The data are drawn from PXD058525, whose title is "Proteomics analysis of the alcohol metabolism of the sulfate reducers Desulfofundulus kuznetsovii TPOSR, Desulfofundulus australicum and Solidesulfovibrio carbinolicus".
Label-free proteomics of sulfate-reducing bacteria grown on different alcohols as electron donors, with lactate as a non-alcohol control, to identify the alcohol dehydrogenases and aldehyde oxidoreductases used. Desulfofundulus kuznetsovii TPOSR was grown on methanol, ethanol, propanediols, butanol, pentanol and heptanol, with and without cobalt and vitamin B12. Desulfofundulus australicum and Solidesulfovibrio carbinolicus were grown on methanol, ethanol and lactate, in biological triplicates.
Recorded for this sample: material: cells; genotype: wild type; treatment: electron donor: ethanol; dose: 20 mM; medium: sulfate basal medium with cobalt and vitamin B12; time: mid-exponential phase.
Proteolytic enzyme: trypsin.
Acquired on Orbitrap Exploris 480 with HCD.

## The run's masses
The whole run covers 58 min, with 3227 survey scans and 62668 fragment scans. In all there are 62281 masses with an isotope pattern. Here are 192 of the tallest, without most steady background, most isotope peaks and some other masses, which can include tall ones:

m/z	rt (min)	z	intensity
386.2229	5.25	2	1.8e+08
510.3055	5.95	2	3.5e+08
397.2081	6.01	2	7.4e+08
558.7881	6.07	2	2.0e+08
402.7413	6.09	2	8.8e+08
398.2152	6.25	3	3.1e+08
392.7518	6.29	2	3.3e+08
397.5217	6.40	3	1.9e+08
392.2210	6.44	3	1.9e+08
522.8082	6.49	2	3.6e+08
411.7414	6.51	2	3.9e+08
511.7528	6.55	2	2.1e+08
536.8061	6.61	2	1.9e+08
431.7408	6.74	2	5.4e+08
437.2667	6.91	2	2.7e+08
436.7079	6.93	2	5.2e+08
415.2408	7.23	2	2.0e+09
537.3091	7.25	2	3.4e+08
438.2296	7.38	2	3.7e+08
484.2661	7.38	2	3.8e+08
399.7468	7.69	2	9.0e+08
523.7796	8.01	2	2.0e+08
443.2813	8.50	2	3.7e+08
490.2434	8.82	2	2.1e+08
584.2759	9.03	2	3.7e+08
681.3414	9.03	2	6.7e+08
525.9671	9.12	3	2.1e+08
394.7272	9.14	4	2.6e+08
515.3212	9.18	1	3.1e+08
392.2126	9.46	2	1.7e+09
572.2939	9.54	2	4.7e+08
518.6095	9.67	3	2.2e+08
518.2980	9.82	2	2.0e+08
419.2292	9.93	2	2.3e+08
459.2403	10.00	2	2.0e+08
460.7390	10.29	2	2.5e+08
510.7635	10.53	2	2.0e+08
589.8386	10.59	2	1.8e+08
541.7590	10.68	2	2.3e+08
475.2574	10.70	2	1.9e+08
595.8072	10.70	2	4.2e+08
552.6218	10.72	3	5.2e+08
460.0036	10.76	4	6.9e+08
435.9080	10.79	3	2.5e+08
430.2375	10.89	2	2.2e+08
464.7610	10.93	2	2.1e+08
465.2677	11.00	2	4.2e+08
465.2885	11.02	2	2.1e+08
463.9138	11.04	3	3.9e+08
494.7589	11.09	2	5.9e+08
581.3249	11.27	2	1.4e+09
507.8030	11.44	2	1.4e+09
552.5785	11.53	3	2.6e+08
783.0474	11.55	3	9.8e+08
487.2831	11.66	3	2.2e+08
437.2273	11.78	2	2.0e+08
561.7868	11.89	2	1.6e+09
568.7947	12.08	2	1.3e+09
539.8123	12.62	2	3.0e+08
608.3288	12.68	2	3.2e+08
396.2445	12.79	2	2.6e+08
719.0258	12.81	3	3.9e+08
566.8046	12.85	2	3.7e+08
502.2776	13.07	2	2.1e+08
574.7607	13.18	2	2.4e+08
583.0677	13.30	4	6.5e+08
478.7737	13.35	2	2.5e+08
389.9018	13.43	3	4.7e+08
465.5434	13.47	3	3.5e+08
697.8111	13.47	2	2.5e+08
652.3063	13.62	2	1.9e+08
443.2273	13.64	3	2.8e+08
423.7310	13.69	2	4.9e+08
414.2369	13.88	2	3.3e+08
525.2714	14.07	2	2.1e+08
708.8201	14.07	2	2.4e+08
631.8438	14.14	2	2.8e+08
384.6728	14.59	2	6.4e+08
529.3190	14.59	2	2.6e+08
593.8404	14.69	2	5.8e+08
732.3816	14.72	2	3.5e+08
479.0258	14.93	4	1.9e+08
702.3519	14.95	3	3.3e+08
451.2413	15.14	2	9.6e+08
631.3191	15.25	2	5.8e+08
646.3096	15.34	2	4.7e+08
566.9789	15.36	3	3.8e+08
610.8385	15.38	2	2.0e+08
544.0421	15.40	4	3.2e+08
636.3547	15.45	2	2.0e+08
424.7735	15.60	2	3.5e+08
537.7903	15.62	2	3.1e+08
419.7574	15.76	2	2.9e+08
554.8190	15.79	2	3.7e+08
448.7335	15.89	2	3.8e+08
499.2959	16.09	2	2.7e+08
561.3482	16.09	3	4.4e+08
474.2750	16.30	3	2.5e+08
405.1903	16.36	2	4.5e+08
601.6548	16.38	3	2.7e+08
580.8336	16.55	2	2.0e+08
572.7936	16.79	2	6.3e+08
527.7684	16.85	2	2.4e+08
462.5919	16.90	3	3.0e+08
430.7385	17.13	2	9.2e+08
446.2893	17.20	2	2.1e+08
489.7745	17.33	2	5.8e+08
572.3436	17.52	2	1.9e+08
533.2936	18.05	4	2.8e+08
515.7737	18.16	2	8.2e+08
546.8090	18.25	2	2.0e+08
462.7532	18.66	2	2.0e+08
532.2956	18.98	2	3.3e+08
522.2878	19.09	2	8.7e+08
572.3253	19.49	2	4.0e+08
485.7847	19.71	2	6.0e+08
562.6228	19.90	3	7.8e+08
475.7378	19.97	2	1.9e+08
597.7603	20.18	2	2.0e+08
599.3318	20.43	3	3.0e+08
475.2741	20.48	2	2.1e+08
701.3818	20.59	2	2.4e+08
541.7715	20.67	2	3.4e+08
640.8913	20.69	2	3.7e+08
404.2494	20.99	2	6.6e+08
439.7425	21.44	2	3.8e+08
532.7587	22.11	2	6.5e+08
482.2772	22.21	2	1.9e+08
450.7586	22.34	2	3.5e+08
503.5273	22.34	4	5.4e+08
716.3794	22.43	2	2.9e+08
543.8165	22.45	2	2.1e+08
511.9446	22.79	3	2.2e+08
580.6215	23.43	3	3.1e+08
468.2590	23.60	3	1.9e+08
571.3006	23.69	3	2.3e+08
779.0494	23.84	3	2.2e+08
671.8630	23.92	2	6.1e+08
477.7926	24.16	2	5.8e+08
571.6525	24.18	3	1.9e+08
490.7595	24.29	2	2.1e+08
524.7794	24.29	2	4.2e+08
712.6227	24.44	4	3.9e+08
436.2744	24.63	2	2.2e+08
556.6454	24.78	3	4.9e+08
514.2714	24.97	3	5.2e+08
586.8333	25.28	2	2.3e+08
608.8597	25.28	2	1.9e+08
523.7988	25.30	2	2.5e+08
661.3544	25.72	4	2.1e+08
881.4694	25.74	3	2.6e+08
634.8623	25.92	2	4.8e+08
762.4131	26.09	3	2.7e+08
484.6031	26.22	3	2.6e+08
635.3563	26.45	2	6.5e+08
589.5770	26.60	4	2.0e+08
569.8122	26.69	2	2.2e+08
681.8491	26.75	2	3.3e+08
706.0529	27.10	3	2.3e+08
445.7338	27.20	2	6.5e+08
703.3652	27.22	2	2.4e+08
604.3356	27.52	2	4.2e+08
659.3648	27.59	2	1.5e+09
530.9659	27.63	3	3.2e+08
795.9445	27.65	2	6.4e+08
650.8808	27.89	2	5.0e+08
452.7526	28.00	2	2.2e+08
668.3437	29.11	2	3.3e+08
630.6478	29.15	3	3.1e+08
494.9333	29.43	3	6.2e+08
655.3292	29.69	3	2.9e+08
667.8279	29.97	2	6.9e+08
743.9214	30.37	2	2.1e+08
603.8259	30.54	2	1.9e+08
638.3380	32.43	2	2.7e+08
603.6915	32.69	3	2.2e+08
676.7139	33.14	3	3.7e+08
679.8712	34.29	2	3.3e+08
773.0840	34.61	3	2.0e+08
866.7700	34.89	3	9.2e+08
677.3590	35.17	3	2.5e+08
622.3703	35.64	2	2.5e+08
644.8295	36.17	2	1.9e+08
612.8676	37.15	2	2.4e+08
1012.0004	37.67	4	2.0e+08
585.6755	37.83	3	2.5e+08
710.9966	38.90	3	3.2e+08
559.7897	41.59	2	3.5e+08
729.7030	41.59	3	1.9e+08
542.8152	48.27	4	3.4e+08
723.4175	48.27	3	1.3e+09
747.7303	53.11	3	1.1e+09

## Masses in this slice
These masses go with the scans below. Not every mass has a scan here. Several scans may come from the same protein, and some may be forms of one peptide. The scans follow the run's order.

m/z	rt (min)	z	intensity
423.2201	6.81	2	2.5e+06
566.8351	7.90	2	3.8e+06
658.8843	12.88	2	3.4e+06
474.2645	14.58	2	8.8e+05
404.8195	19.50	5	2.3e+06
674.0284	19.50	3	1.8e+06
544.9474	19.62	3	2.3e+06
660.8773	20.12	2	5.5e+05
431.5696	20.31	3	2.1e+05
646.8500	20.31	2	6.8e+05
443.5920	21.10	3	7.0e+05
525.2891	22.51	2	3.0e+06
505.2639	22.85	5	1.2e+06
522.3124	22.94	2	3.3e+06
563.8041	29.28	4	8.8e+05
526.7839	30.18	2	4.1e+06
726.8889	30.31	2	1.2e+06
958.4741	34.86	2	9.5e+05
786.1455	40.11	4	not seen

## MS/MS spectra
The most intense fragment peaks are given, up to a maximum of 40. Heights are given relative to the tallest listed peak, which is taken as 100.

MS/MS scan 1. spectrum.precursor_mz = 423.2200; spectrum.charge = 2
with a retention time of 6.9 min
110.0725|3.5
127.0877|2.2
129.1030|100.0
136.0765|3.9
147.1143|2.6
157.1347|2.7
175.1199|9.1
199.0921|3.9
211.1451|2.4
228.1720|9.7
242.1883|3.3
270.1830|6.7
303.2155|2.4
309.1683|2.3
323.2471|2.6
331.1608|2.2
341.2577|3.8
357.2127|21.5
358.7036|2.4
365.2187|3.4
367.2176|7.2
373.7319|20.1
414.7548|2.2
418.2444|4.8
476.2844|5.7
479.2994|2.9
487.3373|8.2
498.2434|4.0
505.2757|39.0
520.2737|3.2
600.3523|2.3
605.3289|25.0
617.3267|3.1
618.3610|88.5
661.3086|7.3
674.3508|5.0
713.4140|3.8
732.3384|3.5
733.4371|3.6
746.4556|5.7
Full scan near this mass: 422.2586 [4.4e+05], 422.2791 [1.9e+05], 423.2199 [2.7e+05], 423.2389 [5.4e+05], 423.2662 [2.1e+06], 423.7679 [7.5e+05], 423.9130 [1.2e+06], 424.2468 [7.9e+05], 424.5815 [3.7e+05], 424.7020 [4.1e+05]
Candidate sequences:
  LAYGEHR: highly likely, 90%
Protein: Ribonuclease J (rnj, A0A4P6HYH5, Solidesulfovibrio carbinolicus)
Fragment ions: {"y_1": 175.1199, "y_4": 498.2434, "y_5": 661.3086, "y_5^2+": 331.1608, "y_6": 732.3384, "a_2": 157.1347, "immonium H": 110.0725, "immonium Y": 136.0765}

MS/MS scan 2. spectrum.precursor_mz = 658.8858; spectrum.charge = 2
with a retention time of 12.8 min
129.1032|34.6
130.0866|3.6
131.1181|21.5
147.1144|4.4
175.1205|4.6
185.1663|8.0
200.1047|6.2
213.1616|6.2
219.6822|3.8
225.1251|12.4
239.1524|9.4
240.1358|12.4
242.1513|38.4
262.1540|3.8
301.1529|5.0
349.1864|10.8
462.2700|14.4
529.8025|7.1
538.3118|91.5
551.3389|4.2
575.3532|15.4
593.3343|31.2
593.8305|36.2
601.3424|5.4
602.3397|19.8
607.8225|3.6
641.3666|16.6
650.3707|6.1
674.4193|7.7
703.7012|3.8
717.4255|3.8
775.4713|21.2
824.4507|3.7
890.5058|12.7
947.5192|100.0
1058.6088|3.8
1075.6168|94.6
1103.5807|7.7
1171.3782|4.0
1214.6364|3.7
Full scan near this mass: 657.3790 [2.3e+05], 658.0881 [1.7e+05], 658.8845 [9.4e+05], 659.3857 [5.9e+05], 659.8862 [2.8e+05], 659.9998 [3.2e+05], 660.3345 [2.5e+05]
Candidate sequences:
  IQKGDTVILSSR: almost certain, 99%
Protein: Ribonuclease J (rnj, A0A4P6HYH5, Solidesulfovibrio carbinolicus)
Fragment ions: {"y_1": 175.1205, "y_2": 262.1540, "y_3": 349.1864, "y_4": 462.2700, "y_5": 575.3532, "y_6": 674.4193, "y_7": 775.4713, "y_8": 890.5058, "y_9": 947.5192, "y_10": 1075.6168, "y_10^2+": 538.3118, "y_11^2+": 602.3397, "b_2": 242.1513, "y_10-NH3^2+": 529.8025, "y_11-H2O^2+": 593.3343, "y_11-NH3^2+": 593.8305, "b_2-NH3": 225.1251, "precursor-NH3^2+": 650.3707, "internal VI-CO": 185.1663, "internal VI": 213.1616, "internal KGD": 301.1529}

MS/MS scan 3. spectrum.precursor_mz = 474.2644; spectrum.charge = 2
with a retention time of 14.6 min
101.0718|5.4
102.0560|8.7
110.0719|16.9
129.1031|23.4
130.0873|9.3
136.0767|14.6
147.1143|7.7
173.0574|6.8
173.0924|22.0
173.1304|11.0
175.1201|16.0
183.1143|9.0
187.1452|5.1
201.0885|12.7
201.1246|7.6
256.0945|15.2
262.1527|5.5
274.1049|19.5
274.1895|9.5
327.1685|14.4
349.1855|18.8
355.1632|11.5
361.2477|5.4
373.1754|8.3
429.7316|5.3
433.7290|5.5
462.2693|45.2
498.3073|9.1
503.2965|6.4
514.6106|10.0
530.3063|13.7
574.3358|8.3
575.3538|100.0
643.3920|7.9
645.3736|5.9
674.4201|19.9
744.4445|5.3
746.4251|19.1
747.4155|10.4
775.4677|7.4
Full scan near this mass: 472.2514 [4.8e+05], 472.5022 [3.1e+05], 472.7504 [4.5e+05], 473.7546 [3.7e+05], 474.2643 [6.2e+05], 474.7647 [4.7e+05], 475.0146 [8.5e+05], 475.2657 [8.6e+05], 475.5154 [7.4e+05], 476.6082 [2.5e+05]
Relative to scan 2, the neutral mass is about 369.24 Da lighter. Shared peaks include that scan's y_1, y_2, y_3, y_4, y_5, y_6 and y_7.
Candidate sequences:
  GDTVILSSR: almost certain, 99%
Protein: Ribonuclease J (rnj, A0A4P6HYH5, Solidesulfovibrio carbinolicus)
Fragment ions: {"y_1": 175.1201, "y_2": 262.1527, "y_3": 349.1855, "y_4": 462.2693, "y_5": 575.3538, "y_6": 674.4201, "y_7": 775.4677, "b_2": 173.0574, "b_3": 274.1049, "b_4": 373.1754, "b_3-H2O": 256.0945, "b_4-H2O": 355.1632, "internal TV-CO": 173.1304, "internal TV-H2O": 183.1143, "internal TV": 201.1246}

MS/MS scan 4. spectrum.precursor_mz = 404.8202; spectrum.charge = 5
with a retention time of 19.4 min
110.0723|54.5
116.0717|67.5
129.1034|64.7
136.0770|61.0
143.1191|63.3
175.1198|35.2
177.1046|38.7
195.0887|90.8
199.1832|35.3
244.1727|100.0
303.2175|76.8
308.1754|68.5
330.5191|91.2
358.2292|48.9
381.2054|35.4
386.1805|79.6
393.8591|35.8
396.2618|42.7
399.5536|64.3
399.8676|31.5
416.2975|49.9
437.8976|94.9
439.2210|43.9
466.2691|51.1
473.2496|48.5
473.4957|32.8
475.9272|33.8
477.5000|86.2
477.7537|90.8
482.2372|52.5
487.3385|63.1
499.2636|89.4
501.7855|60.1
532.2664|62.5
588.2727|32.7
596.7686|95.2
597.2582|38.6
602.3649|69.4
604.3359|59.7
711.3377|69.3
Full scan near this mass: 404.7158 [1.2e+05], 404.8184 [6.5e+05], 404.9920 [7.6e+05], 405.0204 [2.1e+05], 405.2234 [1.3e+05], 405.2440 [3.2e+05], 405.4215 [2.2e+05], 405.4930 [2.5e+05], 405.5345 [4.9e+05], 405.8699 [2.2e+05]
Candidate sequences:
  IDRNPLDGHATDLDAIKR: almost certain, 99%
Protein: Ribonuclease J (rnj, A0A4P6HYH5, Solidesulfovibrio carbinolicus)
Fragment ions: {"y_1": 175.1198, "y_2": 303.2175, "y_3": 416.2975, "y_4": 487.3385, "y_4^2+": 244.1727, "y_5": 602.3649, "y_6^2+": 358.2292, "y_8^2+": 466.2691, "y_9^2+": 501.7855, "y_11^3+": 399.5536, "y_12^3+": 437.8976, "b_4": 499.2636, "b_4-NH3": 482.2372, "internal DRN": 386.1805, "immonium H": 110.0723}

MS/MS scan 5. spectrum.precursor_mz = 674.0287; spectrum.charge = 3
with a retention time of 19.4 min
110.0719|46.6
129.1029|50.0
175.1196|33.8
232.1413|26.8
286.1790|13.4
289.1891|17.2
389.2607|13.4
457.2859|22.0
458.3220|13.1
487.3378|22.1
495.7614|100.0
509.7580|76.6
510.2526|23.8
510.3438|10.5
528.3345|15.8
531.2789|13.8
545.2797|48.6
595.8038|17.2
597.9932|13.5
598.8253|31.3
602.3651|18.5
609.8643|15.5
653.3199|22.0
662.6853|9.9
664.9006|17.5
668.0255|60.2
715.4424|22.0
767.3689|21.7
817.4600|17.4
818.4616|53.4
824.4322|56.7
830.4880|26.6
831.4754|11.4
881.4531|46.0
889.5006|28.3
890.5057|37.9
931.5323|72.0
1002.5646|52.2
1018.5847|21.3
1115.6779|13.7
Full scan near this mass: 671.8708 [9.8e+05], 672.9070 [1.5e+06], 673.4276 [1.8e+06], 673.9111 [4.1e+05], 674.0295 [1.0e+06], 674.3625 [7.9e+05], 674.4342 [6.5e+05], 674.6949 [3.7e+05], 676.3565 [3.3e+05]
The same neutral mass as scan 4, in a different charge state and at about the same time. The peaks in common include that scan's y_1, y_4 and y_5.
Candidate sequences:
  IDRNPLDGHATDLDAIKR: almost certain, 99%
Protein: Ribonuclease J (rnj, A0A4P6HYH5, Solidesulfovibrio carbinolicus)
Fragment ions: {"y_1": 175.1196, "y_4": 487.3378, "y_5": 602.3651, "y_6": 715.4424, "y_7": 830.4880, "y_8": 931.5323, "y_9": 1002.5646, "y_11^2+": 598.8253, "y_16^3+": 597.9932, "b_7": 824.4322, "b_8": 881.4531, "b_9^2+": 509.7580, "b_10^2+": 545.2797, "b_11^2+": 595.8038, "b_12^2+": 653.3199, "b_14^2+": 767.3689, "precursor-H2O^3+": 668.0255, "immonium H": 110.0719}

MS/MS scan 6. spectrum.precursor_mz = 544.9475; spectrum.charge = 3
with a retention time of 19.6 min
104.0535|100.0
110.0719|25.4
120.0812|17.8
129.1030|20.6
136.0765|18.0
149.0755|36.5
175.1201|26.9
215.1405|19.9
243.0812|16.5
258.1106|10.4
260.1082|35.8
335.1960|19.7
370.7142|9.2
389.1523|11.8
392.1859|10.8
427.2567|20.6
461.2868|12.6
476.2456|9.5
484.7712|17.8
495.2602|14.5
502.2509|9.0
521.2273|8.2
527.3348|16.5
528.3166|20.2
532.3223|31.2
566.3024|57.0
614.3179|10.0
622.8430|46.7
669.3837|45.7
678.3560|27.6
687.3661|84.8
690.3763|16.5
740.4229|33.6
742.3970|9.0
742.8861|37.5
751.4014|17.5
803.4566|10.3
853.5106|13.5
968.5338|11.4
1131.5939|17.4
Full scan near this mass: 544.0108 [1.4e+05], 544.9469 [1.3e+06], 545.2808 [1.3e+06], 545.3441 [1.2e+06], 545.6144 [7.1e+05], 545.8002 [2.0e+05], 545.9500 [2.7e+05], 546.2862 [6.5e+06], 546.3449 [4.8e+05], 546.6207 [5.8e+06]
Candidate sequences:
  MQEIYDLAHATGRK: almost certain, 99%
Protein: Ribonuclease J (rnj, A0A4P6HYH5, Solidesulfovibrio carbinolicus)
Fragment ions: {"y_4": 461.2868, "y_5": 532.3223, "y_6": 669.3837, "y_6^2+": 335.1960, "y_7": 740.4229, "y_7^2+": 370.7142, "y_8": 853.5106, "y_8^2+": 427.2567, "y_9": 968.5338, "y_9^2+": 484.7712, "y_10": 1131.5939, "y_10^2+": 566.3024, "y_11^2+": 622.8430, "y_12^2+": 687.3661, "y_13^2+": 751.4014, "b_2": 260.1082, "b_3": 389.1523, "y_1-H2O": 129.1030, "y_12-H2O^2+": 678.3560, "y_13-H2O^2+": 742.3970, "y_13-NH3^2+": 742.8861, "b_2-NH3": 243.0812, "internal QE": 258.1106, "internal IYD": 392.1859, "internal EIYD": 521.2273, "immonium M": 104.0535, "immonium H": 110.0719, "immonium Y": 136.0765}

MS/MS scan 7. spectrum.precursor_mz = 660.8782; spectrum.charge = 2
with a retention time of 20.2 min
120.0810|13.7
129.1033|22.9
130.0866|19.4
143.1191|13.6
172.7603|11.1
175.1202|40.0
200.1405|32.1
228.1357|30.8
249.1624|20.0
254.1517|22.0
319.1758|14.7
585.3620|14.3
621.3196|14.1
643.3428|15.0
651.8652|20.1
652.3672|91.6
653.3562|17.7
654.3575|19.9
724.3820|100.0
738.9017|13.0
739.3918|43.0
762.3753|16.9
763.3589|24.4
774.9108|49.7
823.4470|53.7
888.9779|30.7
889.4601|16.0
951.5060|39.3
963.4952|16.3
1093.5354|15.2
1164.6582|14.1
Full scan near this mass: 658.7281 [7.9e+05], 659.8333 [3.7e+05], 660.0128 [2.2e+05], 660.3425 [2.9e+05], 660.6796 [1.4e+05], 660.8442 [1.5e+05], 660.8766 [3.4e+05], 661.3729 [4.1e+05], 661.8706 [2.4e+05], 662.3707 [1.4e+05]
Candidate sequences: no confident match

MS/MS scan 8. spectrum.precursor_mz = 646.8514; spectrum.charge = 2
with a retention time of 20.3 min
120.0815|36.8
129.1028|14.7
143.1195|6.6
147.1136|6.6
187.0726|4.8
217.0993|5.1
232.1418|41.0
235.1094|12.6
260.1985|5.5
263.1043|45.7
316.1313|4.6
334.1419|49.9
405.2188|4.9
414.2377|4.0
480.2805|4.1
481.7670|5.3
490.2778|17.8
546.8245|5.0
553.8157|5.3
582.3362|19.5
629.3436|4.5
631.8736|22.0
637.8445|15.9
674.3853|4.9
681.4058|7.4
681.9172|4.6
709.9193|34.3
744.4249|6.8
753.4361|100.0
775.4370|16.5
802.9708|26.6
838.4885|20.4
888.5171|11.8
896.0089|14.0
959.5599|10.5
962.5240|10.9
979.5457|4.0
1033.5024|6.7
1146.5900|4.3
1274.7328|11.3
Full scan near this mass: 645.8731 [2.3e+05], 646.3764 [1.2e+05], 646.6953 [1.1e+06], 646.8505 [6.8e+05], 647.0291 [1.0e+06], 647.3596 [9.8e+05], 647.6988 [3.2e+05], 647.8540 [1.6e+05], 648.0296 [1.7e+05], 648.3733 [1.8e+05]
Candidate sequences:
  EGFALTEREIK: almost certain, 99%
Protein: Ribonuclease J (rnj, A0A4P6HYH5, Solidesulfovibrio carbinolicus)
Fragment ions: {"y_1": 147.1136, "y_2": 260.1985, "y_5": 674.3853, "y_6": 775.4370, "y_7": 888.5171, "y_8": 959.5599, "y_8^2+": 480.2805, "y_9^2+": 553.8157, "b_2": 187.0726, "b_3": 334.1419, "b_9": 1033.5024, "b_10": 1146.5900, "y_1-H2O": 129.1028, "b_3-H2O": 316.1313, "precursor-H2O^2+": 637.8445, "immonium F": 120.0815}

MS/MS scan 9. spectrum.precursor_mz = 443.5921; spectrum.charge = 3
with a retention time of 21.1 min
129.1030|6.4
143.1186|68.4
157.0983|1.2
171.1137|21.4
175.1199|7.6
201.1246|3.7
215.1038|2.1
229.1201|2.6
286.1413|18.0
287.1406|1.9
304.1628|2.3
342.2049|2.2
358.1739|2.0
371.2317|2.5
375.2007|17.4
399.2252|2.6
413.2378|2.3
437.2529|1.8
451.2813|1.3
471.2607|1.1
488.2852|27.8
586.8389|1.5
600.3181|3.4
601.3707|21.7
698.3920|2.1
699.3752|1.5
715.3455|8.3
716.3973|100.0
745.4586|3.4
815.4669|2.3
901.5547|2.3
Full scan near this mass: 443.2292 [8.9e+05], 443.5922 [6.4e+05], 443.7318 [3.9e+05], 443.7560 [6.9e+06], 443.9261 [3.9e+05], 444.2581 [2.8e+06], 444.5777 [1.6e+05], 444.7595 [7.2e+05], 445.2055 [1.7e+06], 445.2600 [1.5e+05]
Candidate sequences:
  GVGDVGVTVLKER: highly likely, 90%
Protein: Ribonuclease J (rnj, A0A4P6HYH5, Solidesulfovibrio carbinolicus)
Fragment ions: {"y_1": 175.1199, "y_2": 304.1628, "y_6": 745.4586, "y_8": 901.5547, "y_8^2+": 451.2813, "y_11^2+": 586.8389, "b_2": 157.0983, "y_2-NH3": 287.1406, "a_2": 129.1030}
Looks chimeric with: AVDLLAER [z=2] - b_2 171.1137, b_3 286.1413, y_3 375.2007, b_4 399.2252, y_4 488.2852, y_5 601.3707, y_6 716.3973, y_7 815.4669

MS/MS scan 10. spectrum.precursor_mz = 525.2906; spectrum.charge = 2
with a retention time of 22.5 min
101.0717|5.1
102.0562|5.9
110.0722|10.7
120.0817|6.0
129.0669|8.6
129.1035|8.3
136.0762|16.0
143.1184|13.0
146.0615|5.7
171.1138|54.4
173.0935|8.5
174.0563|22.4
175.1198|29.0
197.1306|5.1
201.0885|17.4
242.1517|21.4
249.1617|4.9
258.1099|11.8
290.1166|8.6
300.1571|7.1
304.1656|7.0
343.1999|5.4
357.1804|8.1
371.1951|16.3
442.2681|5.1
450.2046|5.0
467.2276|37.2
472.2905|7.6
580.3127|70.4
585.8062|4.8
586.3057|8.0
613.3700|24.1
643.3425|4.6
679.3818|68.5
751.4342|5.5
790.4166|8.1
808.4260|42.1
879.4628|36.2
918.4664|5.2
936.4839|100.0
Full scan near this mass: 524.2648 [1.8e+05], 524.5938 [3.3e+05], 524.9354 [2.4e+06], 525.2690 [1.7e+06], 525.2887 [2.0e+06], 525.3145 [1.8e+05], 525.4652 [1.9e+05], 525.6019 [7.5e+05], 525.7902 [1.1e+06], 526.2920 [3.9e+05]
Candidate sequences:
  LGAEVLYER: almost certain, 99%
Protein: Ribonuclease J (rnj, A0A4P6HYH5, Solidesulfovibrio carbinolicus)
Fragment ions: {"y_1": 175.1198, "y_2": 304.1656, "y_3": 467.2276, "y_4": 580.3127, "y_5": 679.3818, "y_6": 808.4260, "y_7": 879.4628, "y_8": 936.4839, "b_2": 171.1138, "b_3": 242.1517, "b_4": 371.1951, "y_3-NH3": 450.2046, "y_6-H2O": 790.4166, "y_8-H2O": 918.4664, "a_2": 143.1184, "a_4": 343.1999, "internal GA-CO": 101.0717, "internal GA": 129.0669, "internal AE-CO": 173.0935, "internal AE": 201.0885, "internal GAE": 258.1099, "internal AEV": 300.1571, "internal GAEV": 357.1804, "immonium E": 102.0562, "immonium Y": 136.0762}

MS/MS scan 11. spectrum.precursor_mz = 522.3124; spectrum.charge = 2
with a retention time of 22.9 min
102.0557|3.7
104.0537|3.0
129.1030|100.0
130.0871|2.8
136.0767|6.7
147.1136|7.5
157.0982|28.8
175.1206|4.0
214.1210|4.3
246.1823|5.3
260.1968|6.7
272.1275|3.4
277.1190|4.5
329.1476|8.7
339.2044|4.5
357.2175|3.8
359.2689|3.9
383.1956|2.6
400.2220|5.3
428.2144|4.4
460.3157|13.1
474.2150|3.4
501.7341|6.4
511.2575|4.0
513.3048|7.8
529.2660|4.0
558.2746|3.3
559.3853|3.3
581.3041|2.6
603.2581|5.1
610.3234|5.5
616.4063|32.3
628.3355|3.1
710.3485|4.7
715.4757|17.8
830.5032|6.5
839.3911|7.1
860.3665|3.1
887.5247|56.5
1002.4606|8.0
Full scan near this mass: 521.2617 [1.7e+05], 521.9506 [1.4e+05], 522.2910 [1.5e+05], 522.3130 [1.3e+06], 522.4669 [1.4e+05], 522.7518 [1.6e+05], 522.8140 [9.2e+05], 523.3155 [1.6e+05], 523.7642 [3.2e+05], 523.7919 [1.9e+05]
Against scan 9, this peptide measures about 285.14 Da lighter. Shared peaks include that scan's b_2. Moved by the same mass: scan 9's y_6 to 460.3157 (y_4 here), y_8 to 616.4063 (y_6 here).
Candidate sequences:
  GVGDVGVTVLK: almost certain, 99%
Protein: Ribonuclease J (rnj, A0A4P6HYH5, Solidesulfovibrio carbinolicus)
Fragment ions: {"y_1": 147.1136, "y_2": 260.1968, "y_3": 359.2689, "y_4": 460.3157, "y_5": 559.3853, "y_6": 616.4063, "y_7": 715.4757, "y_8": 830.5032, "y_9": 887.5247, "b_2": 157.0982, "b_3": 214.1210, "b_4": 329.1476, "b_5": 428.2144, "y_1-NH3": 130.0871, "a_2": 129.1030, "a_5": 400.2220, "precursor-H2O^2+": 513.3048, "internal VGD": 272.1275, "internal VGVT": 357.2175}
Looks chimeric with: MRDAEQEIIYEEYKDR [z=4] - y_1 175.1206, b_4 474.2150, y_4 581.3041, b_5 603.2581, y_5 710.3485, y_6 839.3911, b_7 860.3665, y_7 1002.4606

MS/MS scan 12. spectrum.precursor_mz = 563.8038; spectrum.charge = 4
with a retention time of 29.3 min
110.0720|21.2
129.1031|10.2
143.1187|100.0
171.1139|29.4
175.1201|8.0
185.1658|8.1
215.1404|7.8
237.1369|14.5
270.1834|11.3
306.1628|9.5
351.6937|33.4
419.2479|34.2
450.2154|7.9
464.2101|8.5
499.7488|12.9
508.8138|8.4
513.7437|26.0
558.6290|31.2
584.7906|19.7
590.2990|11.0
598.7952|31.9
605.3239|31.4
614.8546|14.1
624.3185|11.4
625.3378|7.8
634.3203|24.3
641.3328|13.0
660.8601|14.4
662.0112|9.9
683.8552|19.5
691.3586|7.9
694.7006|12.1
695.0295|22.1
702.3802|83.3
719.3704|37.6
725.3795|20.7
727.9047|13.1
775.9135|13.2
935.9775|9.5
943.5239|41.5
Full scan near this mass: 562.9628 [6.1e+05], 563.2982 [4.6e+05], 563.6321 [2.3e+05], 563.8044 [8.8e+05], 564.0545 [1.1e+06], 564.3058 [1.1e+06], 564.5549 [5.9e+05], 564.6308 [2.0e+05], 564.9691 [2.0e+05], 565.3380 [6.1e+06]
Candidate sequences:
  GIVLTHGHEDHIGALPWLMR: almost certain, 99%
Protein: Ribonuclease J (rnj, A0A4P6HYH5, Solidesulfovibrio carbinolicus)
Fragment ions: {"y_1": 175.1201, "y_2": 306.1628, "y_3": 419.2479, "y_4": 605.3239, "y_5": 702.3802, "y_5^2+": 351.6937, "y_8": 943.5239, "y_15^3+": 590.2990, "y_18^3+": 694.7006, "b_2": 171.1139, "b_3": 270.1834, "b_11^2+": 598.7952, "b_13^2+": 683.8552, "b_14^2+": 719.3704, "b_15^2+": 775.9135, "a_2": 143.1187, "internal LT": 215.1404, "immonium H": 110.0720, "y_18^3+ M+1": 695.0295}

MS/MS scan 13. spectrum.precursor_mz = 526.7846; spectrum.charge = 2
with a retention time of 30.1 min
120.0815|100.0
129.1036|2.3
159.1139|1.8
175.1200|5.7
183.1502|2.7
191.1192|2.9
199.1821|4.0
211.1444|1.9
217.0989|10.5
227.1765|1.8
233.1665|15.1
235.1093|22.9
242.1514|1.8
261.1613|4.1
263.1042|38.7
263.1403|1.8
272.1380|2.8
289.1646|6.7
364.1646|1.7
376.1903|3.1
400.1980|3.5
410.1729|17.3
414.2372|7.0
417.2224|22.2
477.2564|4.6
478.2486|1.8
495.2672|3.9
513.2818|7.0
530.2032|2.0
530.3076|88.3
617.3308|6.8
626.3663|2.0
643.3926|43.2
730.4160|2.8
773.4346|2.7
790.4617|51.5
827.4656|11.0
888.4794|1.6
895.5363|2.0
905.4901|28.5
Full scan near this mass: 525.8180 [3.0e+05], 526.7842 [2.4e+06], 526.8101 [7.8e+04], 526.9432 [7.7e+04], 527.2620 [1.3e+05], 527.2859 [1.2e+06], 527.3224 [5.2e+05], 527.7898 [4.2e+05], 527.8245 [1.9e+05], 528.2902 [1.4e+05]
Candidate sequences:
  FDFILQNR: almost certain, 99%
Protein: Ribonuclease J (rnj, A0A4P6HYH5, Solidesulfovibrio carbinolicus)
Fragment ions: {"y_1": 175.1200, "y_2": 289.1646, "y_3": 417.2224, "y_4": 530.3076, "y_5": 643.3926, "y_6": 790.4617, "y_7": 905.4901, "b_2": 263.1042, "b_3": 410.1729, "y_2-NH3": 272.1380, "y_3-NH3": 400.1980, "y_4-NH3": 513.2818, "y_5-NH3": 626.3663, "y_6-NH3": 773.4346, "a_2": 235.1093, "internal IL-CO": 199.1821, "internal IL": 227.1765, "internal FI-CO": 233.1665, "internal LQ": 242.1514, "internal FI": 261.1613, "internal DFI": 376.1903, "immonium F": 120.0815}

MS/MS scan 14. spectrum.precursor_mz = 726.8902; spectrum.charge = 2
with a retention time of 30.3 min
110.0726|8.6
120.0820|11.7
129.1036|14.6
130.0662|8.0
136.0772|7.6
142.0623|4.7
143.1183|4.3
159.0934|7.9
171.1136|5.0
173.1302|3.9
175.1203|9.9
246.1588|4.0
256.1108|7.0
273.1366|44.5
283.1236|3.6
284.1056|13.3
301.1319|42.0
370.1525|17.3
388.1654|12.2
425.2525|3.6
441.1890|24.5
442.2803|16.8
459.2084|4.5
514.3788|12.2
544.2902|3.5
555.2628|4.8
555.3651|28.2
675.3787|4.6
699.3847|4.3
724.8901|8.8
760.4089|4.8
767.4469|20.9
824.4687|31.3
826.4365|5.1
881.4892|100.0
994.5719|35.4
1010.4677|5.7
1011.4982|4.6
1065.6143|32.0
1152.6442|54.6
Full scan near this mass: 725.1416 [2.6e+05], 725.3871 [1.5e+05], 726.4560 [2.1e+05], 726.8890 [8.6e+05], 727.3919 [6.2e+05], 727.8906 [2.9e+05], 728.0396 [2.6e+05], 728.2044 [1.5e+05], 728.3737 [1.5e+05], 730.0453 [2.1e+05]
Candidate sequences:
  NWSALGGPDLPVAR: almost certain, 99%
Protein: Phosphate ABC transporter substrate-binding protein (C3Y92_03735, A0A4V0YQI3, Solidesulfovibrio carbinolicus)
Fragment ions: {"y_1": 175.1203, "y_2": 246.1588, "y_4": 442.2803, "y_5": 555.3651, "y_7": 767.4469, "y_8": 824.4687, "y_9": 881.4892, "y_10": 994.5719, "y_11": 1065.6143, "y_12": 1152.6442, "b_2": 301.1319, "b_3": 388.1654, "b_10": 1011.4982, "y_4-NH3": 425.2525, "b_2-H2O": 283.1236, "b_2-NH3": 284.1056, "b_3-H2O": 370.1525, "b_4-H2O": 441.1890, "b_5-NH3": 555.2628, "a_2": 273.1366, "internal LG-CO": 143.1183, "internal LG": 171.1136, "immonium W": 159.0934}

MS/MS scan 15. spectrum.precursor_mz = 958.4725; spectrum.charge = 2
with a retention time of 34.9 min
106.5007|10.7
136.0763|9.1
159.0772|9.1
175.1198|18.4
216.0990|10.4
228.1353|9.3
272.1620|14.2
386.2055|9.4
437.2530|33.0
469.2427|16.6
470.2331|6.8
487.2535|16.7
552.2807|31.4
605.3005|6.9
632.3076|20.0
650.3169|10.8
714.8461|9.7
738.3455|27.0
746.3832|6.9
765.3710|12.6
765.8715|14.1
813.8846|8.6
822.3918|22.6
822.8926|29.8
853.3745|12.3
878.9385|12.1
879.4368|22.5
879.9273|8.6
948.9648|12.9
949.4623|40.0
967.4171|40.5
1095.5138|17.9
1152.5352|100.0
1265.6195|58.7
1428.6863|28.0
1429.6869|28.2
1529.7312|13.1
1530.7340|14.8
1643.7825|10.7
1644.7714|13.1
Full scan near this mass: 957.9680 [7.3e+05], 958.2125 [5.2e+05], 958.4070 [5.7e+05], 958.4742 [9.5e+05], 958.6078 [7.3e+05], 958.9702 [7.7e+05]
Candidate sequences: no confident match

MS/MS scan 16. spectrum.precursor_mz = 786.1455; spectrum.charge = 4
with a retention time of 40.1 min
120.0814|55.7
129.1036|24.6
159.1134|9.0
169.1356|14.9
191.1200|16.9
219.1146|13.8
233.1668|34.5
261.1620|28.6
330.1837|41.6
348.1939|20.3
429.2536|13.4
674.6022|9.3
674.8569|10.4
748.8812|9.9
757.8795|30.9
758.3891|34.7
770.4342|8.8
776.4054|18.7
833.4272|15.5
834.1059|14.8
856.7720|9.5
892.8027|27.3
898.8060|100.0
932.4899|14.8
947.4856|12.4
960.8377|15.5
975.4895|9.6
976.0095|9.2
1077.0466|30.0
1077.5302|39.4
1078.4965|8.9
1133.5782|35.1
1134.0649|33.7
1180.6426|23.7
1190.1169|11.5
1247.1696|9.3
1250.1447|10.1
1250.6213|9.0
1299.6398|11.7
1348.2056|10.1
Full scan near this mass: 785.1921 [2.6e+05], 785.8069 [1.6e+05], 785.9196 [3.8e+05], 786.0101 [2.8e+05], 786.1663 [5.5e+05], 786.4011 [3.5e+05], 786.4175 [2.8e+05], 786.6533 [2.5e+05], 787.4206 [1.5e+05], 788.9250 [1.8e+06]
Candidate sequences:
  FAGDGAMLLLSDSTNAEREGFALTEREIK: highly likely, 90%
Protein: Ribonuclease J (rnj, A0A4P6HYH5, Solidesulfovibrio carbinolicus)
Fragment ions: {"y_16^2+": 932.4899, "y_17^2+": 976.0095, "y_19^2+": 1077.0466, "y_20^2+": 1133.5782, "y_21^2+": 1190.1169, "y_24^3+": 898.8060, "b_2": 219.1146, "y_1-H2O": 129.1036, "a_2": 191.1200, "internal AMLL": 429.2536, "immonium F": 120.0814}

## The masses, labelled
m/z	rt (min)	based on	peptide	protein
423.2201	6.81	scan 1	LAYGEHR	rnj
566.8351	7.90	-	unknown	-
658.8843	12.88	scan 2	IQKGDTVILSSR	rnj
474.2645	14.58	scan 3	GDTVILSSR	rnj
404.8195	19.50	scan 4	IDRNPLDGHATDLDAIKR	rnj
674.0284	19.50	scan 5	IDRNPLDGHATDLDAIKR	rnj
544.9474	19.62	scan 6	MQEIYDLAHATGRK	rnj
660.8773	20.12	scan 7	unknown	-
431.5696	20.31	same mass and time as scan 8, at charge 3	EGFALTEREIK	rnj
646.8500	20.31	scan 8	EGFALTEREIK	rnj
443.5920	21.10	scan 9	GVGDVGVTVLKER	rnj
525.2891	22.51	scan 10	LGAEVLYER	rnj
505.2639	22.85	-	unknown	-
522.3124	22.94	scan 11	GVGDVGVTVLK	rnj
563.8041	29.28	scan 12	GIVLTHGHEDHIGALPWLMR	rnj
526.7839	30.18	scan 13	FDFILQNR	rnj
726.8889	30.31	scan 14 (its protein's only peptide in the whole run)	NWSALGGPDLPVAR	Phosphate ABC transporter substrate-binding protein (A0A4V0YQI3) (rests on one peptide)
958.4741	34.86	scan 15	unknown	-
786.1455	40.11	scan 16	FAGDGAMLLLSDSTNAEREGFALTEREIK	rnj

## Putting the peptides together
- Scans 1, 2, 3, 4, 5, 6, 8, 9, 10, 11, 12, 13 and 16: 12 peptides of Ribonuclease J (rnj, A0A4P6HYH5, Solidesulfovibrio carbinolicus). These scans cover residues 55-62, 67-86, 165-211, 237-250, 310-316, 320-331, 350-358 and 445-457 of its 551 residues.